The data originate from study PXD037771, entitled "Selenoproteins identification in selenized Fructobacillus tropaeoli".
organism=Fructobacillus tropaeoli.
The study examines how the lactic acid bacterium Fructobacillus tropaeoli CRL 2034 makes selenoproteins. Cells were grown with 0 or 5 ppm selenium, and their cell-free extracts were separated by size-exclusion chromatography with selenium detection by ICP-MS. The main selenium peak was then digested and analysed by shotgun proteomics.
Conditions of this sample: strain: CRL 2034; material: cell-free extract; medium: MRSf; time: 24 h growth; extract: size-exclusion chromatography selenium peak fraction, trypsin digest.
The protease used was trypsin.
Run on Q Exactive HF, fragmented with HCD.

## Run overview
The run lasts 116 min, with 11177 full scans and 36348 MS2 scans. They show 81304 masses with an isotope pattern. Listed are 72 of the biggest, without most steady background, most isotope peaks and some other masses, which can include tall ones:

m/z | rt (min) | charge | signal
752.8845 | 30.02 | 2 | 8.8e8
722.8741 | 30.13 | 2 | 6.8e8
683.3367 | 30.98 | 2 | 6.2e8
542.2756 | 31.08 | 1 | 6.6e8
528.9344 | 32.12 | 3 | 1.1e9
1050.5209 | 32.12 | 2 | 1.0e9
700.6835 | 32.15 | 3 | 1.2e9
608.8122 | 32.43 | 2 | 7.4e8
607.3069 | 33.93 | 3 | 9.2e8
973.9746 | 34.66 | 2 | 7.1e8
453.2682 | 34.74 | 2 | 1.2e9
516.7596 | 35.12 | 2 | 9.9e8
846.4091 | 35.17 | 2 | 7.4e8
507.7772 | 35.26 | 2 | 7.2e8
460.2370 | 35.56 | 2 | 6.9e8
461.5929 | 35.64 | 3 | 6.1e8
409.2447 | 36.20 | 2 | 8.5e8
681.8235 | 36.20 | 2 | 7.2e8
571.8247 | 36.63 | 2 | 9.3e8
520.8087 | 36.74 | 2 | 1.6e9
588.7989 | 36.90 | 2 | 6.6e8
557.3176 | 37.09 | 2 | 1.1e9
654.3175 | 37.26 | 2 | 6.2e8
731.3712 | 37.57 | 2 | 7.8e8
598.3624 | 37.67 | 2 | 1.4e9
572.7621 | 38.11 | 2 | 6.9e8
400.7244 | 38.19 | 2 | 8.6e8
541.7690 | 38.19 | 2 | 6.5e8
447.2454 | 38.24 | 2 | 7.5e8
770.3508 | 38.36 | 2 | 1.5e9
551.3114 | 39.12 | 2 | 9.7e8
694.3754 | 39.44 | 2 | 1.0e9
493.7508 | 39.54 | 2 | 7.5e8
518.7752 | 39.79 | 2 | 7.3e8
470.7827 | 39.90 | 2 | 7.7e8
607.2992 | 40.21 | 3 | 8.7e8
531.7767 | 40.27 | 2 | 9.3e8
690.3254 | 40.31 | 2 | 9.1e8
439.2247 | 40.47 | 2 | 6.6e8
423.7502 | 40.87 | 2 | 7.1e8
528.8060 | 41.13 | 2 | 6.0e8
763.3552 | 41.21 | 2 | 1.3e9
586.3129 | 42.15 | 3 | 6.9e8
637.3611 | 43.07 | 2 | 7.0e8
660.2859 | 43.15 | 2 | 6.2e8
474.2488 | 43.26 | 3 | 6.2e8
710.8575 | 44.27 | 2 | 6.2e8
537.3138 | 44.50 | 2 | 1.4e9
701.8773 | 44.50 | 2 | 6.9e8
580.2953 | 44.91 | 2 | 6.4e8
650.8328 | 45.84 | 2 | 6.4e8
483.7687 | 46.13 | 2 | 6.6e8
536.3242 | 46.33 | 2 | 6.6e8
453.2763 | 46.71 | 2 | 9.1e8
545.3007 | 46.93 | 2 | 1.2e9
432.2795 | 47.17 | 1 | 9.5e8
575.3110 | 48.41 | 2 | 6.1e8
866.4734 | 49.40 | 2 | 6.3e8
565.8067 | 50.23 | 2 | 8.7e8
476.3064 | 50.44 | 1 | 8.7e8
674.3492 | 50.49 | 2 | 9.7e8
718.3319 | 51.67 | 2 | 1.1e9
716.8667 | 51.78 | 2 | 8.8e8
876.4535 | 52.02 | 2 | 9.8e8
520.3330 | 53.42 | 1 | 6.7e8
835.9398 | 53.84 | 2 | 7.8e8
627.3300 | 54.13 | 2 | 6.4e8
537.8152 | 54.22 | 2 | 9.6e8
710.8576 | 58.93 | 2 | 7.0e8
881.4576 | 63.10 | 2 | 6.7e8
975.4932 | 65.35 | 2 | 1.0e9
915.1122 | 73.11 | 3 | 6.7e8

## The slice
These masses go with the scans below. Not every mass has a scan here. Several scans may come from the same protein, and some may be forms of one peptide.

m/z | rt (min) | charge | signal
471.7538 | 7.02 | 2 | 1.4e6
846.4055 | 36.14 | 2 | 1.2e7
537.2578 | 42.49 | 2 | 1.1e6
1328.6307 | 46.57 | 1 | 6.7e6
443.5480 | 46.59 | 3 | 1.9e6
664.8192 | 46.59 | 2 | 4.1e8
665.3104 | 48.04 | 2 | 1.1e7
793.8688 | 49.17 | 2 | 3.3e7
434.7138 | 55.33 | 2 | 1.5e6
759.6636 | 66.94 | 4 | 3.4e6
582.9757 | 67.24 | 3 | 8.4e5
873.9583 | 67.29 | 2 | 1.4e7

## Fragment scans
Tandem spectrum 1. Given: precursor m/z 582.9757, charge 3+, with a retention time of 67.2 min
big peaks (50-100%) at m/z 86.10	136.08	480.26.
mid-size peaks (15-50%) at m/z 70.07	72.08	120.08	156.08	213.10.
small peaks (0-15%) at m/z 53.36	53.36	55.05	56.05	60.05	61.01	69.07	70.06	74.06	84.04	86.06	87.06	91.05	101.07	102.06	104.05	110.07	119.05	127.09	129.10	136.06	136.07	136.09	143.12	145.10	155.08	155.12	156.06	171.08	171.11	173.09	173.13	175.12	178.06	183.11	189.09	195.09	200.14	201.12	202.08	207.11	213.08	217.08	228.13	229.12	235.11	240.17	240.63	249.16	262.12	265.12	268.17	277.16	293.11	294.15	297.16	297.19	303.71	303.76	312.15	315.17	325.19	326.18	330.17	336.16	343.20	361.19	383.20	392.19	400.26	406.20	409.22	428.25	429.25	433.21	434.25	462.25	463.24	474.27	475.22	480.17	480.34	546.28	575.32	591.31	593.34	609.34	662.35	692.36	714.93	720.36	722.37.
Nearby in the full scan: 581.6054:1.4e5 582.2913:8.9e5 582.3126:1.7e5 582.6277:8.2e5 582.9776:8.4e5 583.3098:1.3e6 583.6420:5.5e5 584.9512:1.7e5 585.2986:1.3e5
Possible identities:
1. LSNLYEVTAYIPGIGH	confident
Interpreted peaks:
immonium L/I	86.10
immonium Y	136.08
y5	480.26
immonium V	72.08
y2	213.10
y1	156.08
immonium P	70.07
immonium T	74.06
y4	383.20
immonium H	110.07
PG internal	155.08
PGIG internal	325.19
b2	201.12
b3	315.17
immonium N	87.06
y3	326.18
y5^2	240.63
LY-CO internal	249.16
a2	173.13
y2-H2O	195.09
immonium E	102.06
b2-H2O	183.11
y6	593.34
YE internal	293.11
IPG internal	268.17
TA-CO internal	145.10
b4	428.25
AY internal	235.11
TAY internal	336.16
NL internal	228.13
LY internal	277.16
AY-CO internal	207.11
NL-CO internal	200.14
immonium E-H2O	84.04
SN internal	202.08
TA internal	173.09
EVT internal	330.17
b6	720.36
b5	591.31
immonium S	60.05
LYE internal	406.20
b3-H2O	297.16
GI-CO internal	143.12
EVT-H2O internal	312.15
EV internal	229.12
YE-CO internal	265.12
PG-CO internal	127.09
a6	692.36
GI internal	171.11

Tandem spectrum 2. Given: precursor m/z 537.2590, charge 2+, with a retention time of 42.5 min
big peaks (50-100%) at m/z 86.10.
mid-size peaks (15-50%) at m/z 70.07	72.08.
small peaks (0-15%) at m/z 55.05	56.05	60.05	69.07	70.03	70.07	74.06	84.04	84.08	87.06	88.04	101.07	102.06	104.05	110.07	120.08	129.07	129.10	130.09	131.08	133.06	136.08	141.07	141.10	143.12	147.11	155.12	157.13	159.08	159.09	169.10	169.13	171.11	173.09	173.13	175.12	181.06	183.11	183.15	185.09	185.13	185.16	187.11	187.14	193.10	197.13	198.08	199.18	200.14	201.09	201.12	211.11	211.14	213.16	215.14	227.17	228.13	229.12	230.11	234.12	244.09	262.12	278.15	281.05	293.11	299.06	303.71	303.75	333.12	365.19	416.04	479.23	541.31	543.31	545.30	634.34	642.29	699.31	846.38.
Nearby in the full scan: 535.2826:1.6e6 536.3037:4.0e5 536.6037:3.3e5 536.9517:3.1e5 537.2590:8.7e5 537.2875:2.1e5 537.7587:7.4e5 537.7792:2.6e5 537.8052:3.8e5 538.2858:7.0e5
Possible identities:
1. LNFGYNSMK	probable
Interpreted peaks:
immonium L/I	86.10
immonium F	120.08
b2	228.13
immonium K-NH3	84.08
immonium Y	136.08
y1-H2O	129.10
y1	147.11
b2-NH3	211.11
y1-NH3	130.09
immonium M	104.05
y6	699.31
immonium N	87.06
y3	365.19
a2	200.14
y4	479.23
immonium S	60.05
NF-CO internal	234.12
NF internal	262.12
y5	642.29
y7	846.38
NSM internal	333.12
y2	278.15

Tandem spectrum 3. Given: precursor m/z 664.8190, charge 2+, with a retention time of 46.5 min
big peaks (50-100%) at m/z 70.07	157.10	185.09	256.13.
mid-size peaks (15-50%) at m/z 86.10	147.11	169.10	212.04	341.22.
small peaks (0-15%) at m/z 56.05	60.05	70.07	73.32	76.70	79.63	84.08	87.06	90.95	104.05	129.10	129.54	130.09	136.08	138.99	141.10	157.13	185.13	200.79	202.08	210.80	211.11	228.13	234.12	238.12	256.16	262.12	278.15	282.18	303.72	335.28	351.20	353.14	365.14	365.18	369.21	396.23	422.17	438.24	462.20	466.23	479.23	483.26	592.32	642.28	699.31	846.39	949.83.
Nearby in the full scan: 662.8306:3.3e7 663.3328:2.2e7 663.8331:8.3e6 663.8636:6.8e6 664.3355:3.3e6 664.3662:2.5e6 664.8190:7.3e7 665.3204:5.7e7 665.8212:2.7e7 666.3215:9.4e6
Relative to scan 2, the neutral mass is about 255.12 Da heavier. Recurring here: that scan's y1, y2, y3, y4, y5, y6 and y7. Moved by the same mass: that scan's b2 to 483.26 (b5 here).
Possible identities:
1. SPALNFGYNSMK	confident
Interpreted peaks:
b3	256.13
immonium P	70.07
b2	185.09
a2	157.10
PA internal	169.10
immonium L/I	86.10
y1	147.11
a4	341.22
PA-CO internal	141.10
y6	699.31
b3-H2O	238.12
y3	365.18
AL-CO internal	157.13
y4	479.23
y1-H2O	129.10
b4	369.21
PAL internal	282.18
y2	278.15
y1-NH3	130.09
immonium M	104.05
NF internal	262.12
immonium N	87.06
y5	642.28
AL internal	185.13
a1	60.05
immonium Y	136.08
b4-H2O	351.20
PALN internal	396.23
b5	483.26
a3	228.13
y7	846.39
b5-NH3	466.23
immonium K-NH3	84.08
y4-NH3	462.20
NS internal	202.08
NF-CO internal	234.12
GYNS internal	422.17

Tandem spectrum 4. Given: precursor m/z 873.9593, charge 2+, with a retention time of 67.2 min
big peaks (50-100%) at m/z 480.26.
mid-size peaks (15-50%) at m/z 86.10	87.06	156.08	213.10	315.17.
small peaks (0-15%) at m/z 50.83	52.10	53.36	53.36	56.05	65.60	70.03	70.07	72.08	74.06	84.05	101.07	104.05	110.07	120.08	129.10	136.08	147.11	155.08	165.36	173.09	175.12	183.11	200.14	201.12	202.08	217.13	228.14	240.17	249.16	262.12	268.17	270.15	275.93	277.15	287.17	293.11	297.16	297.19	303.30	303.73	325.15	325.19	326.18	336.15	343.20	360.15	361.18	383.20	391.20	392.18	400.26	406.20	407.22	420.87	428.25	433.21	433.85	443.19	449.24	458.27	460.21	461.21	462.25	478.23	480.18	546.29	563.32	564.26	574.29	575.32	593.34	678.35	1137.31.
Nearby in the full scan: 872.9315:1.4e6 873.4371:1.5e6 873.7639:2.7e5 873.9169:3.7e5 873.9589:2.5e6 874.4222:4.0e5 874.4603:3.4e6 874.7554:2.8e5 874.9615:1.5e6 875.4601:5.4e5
Same neutral mass as scan 1, in a different charge state and at about the same time. The peaks in common include scan 1's b3, b4, y1, y2, y3, y4, y5 and y6.
Possible identities:
1. LSNLYEVTAYIPGIGH	confident
Interpreted peaks:
y5	480.26
immonium N	87.06
b3	315.17
immonium L/I	86.10
y2	213.10
y1	156.08
immonium P	70.07
a4	400.26
immonium Y	136.08
y6	593.34
b3-H2O	297.16
immonium V	72.08
PGIG internal	325.19
NL-CO internal	200.14
b4	428.25
y4	383.20
b2	201.12
y3	326.18
YE internal	293.11
SN internal	202.08
LY internal	277.15
IPG internal	268.17
LYE internal	406.20
TAY internal	336.15
b2-H2O	183.11
immonium H	110.07
PG internal	155.08
NL internal	228.14
YEV internal	392.18
NLY internal	391.20
TAYI internal	449.24
LY-CO internal	249.16
immonium T	74.06
a3	287.17
TA internal	173.09
immonium E-H2O	84.05
SNLY internal	478.23
b5-NH3	574.29

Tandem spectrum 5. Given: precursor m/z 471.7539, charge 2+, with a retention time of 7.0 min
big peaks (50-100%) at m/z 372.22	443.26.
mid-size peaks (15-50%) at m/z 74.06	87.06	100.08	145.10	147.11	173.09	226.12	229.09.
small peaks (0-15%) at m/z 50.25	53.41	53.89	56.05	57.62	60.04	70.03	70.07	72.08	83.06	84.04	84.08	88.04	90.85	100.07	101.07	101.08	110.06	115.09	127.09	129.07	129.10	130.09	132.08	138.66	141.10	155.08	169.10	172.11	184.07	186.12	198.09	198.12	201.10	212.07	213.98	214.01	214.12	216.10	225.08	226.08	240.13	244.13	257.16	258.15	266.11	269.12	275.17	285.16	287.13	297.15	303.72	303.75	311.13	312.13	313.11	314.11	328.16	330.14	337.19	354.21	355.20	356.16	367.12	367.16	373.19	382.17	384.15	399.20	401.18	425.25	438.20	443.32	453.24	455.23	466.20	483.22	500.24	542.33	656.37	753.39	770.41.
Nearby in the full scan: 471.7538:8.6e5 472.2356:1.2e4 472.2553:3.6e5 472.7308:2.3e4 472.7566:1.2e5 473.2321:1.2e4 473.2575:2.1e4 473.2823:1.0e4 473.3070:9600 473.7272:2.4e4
Possible identities:
1. ATNNVAPQK	confident
Interpreted peaks:
y3	372.22
y4	443.26
a2	145.10
b2	173.09
PQ internal	226.12
immonium N	87.06
immonium T	74.06
y1	147.11
NN internal	229.09
immonium P	70.07
y5	542.33
b2-H2O	155.08
NNV internal	328.16
y1-H2O	129.10
y2-NH3	258.15
y6	656.37
y2	275.17
y1-NH3	130.09
immonium K-NH3	84.08
TN internal	216.10
b4	401.18
immonium V	72.08
y3-H2O	354.21
y4-H2O	425.25
b3-H2O	269.12
immonium Q	101.07
b4-NH3	384.15
TN-H2O internal	198.09
y2-H2O	257.16
y7	770.41
b5-NH3	483.22
TNN internal	330.14
immonium Q-NH3	84.04
PQ-CO internal	198.12
NV internal	214.12
y7-NH3	753.39
AP-CO internal	141.10
NVA internal	285.16
AP internal	169.10
y3-NH3	355.20
b5	500.24
NNVA internal	399.20
NV-CO internal	186.12
APQ internal	297.15
NN-CO internal	201.10
b3	287.13
TNN-H2O internal	312.13
a4	373.19

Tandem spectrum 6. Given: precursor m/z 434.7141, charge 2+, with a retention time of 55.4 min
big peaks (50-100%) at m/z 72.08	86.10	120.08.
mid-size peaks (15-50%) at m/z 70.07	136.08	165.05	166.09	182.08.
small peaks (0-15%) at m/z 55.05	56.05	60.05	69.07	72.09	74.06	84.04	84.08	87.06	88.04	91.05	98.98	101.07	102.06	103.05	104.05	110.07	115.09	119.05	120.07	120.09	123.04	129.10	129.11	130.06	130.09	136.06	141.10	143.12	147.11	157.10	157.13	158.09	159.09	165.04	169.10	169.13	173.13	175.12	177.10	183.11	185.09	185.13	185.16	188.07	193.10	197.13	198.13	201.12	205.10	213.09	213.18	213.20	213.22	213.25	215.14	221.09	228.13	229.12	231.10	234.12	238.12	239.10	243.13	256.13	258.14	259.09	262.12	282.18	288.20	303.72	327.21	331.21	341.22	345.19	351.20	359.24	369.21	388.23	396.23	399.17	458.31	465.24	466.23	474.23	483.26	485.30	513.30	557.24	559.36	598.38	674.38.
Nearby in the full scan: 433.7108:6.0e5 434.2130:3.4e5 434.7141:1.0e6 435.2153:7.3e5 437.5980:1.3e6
Compared with scan 3, the neutral mass is about 460.21 Da lighter. Recurring here: that scan's b2, b3, b4 and b5. Shifted by that mass: scan 3's y6 to 239.10 (y2 here).
Possible identities:
1. SPALNFGY	likely
Interpreted peaks:
immonium F	120.08
immonium L/I	86.10
immonium Y	136.08
y1	182.08
immonium P	70.07
b5	483.26
b3	256.13
y2	239.10
PA internal	169.10
b2	185.09
AL-CO internal	157.13
a2	157.10
b3-H2O	238.12
b4	369.21
immonium N	87.06
PALN internal	396.23
FG internal	205.10
AL internal	185.13
a4	341.22
NF internal	262.12
NF-CO internal	234.12
a3	228.13
b5-NH3	466.23
PA-CO internal	141.10
y2-H2O	221.09
FG-CO internal	177.10
b4-H2O	351.20
a1	60.05
b5-H2O	465.24

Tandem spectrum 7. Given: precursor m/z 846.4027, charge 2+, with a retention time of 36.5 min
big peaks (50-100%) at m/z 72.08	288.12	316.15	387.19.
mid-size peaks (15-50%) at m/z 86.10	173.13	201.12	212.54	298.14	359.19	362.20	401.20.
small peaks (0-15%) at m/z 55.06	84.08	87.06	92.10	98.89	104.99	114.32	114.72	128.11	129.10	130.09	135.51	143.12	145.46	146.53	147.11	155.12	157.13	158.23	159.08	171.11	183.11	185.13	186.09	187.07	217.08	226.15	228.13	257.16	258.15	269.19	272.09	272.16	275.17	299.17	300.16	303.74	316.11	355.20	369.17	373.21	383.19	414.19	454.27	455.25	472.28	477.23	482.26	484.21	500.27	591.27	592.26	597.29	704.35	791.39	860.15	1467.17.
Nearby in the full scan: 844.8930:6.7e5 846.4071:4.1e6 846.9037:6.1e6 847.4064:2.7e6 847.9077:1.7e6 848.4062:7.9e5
Possible identities: not identified

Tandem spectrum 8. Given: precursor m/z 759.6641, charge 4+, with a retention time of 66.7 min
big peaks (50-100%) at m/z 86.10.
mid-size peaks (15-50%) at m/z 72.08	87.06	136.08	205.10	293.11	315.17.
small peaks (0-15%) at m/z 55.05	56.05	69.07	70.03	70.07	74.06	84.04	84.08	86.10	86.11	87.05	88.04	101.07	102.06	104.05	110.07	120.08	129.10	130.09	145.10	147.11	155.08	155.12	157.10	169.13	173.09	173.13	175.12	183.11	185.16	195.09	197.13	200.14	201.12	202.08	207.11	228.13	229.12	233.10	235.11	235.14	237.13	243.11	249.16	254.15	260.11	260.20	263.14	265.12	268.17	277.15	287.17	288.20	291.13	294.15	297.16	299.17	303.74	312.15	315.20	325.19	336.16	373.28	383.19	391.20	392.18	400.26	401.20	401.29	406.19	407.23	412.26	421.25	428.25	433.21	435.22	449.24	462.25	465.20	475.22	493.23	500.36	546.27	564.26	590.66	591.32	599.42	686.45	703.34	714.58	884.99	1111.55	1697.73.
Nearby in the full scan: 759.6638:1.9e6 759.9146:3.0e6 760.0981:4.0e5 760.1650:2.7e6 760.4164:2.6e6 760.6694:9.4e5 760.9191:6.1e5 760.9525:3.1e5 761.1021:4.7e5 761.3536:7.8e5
Relative to scan 1, this peptide measures about 1288.72 Da heavier. Shared peaks include that scan's b2, b3, b4 and b5. Moved by the same mass, divided by the ion's charge: that scan's y5^2 to 884.99 (y16^2 here).
Possible identities:
1. LSNLYEVTAYIPGIGHNLQEHSVVLIR	probable
Interpreted peaks:
immonium L/I	86.10
immonium Y	136.08
immonium N	87.06
b3	315.17
YE internal	293.11
immonium V	72.08
NL-CO internal	200.14
TAY internal	336.16
b2	201.12
immonium P	70.07
immonium Q	101.07
b3-H2O	297.16
y1	175.12
immonium T	74.06
LY-CO internal	249.16
NL internal	228.13
a4	400.26
b4	428.25
a2	173.13
SN internal	202.08
immonium H	110.07
PG internal	155.08
YE-CO internal	265.12
LY internal	277.15
EVTA internal	401.20
b2-H2O	183.11
immonium E-H2O	84.04
TAYI internal	449.24
TA internal	173.09
EV internal	229.12
AY internal	235.11
NLY internal	391.20
YEV internal	392.18
VTAY internal	435.22
y3	401.29
PGIGH internal	462.25
LYE internal	406.19
y4	500.36
immonium E	102.06
y6	686.45
PGIG internal	325.19
a3	287.17
AY-CO internal	207.11
YEVT internal	493.23
y7^2	412.26
GH internal	195.09
y5	599.42
IPG internal	268.17
y2	288.20
TA-CO internal	145.10
b5	591.32
y16^2	884.99

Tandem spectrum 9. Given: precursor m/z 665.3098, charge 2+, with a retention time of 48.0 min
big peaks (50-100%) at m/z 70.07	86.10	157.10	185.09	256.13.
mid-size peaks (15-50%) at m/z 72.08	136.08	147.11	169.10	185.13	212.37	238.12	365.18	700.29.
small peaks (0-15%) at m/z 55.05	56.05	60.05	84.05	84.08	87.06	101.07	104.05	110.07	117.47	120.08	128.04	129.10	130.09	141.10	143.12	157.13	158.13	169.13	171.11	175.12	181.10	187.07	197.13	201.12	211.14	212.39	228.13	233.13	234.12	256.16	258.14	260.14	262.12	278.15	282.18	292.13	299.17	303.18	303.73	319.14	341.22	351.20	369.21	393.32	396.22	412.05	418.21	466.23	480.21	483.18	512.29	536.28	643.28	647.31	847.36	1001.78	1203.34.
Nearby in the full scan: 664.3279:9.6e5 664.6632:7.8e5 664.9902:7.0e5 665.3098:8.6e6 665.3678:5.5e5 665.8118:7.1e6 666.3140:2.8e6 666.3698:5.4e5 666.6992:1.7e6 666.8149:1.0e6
Against scan 3, the neutral mass is about 0.98 Da heavier. Shared peaks include scan 3's b2, b3, b4, y1, y2 and y3. Shifted by that mass: scan 3's y4 to 480.21, y5 to 643.28, y6 to 700.29, y7 to 847.36.
Possible identities:
1. SPALNFGYN(deam)SMK	confident
Interpreted peaks:
immonium P	70.07
b3	256.13
b2	185.09
immonium L/I	86.10
a2	157.10
PA internal	169.10
y1	147.11
y3	365.18
immonium Y	136.08
AL internal	185.13
b3-H2O	238.12
y6	700.29
y1-H2O	129.10
immonium K-NH3	84.08
AL-CO internal	157.13
PA-CO internal	141.10
a4	341.22
y1-NH3	130.09
immonium M	104.05
b4	369.21
y4	480.21
PAL internal	282.18
immonium F	120.08
a1	60.05
a3	228.13
y2	278.15
immonium N	87.06
NFG internal	319.14
y5	643.28
ALN internal	299.17
b5-NH3	466.23
NF internal	262.12
y7	847.36
NF-CO internal	234.12
FGYN(deam) internal	483.18
b4-H2O	351.20
PALN internal	396.22
y2-H2O	260.14

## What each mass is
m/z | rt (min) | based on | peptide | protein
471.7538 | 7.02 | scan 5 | ATNNVAPQK | rpsL
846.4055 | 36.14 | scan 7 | unassigned | -
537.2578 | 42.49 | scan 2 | LNFGYNSMK | rpsL
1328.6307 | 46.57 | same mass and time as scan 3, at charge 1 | SPALNFGYNSMK | rpsL
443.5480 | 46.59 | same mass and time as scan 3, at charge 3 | SPALNFGYNSMK | rpsL
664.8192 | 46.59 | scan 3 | SPALNFGYNSMK | rpsL
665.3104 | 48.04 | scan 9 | SPALNFGYN(deam)SMK | rpsL
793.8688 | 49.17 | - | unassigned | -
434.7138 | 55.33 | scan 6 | SPALNFGY (uncertain) | rpsL, if the peptide is right
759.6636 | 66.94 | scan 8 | LSNLYEVTAYIPGIGHNLQEHSVVLIR | rpsL
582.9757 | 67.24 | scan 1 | LSNLYEVTAYIPGIGH | rpsL
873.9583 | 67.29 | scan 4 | LSNLYEVTAYIPGIGH | rpsL

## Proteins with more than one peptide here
- Scans 1, 2, 3, 4, 5, 8 and 9: 5 peptides of Small ribosomal subunit protein uS12 (rpsL, A0A3F3HBP2). These scans cover residues 21-32, 35-43 and 70-96 of its 137 residues. Scan 6 may belong here too.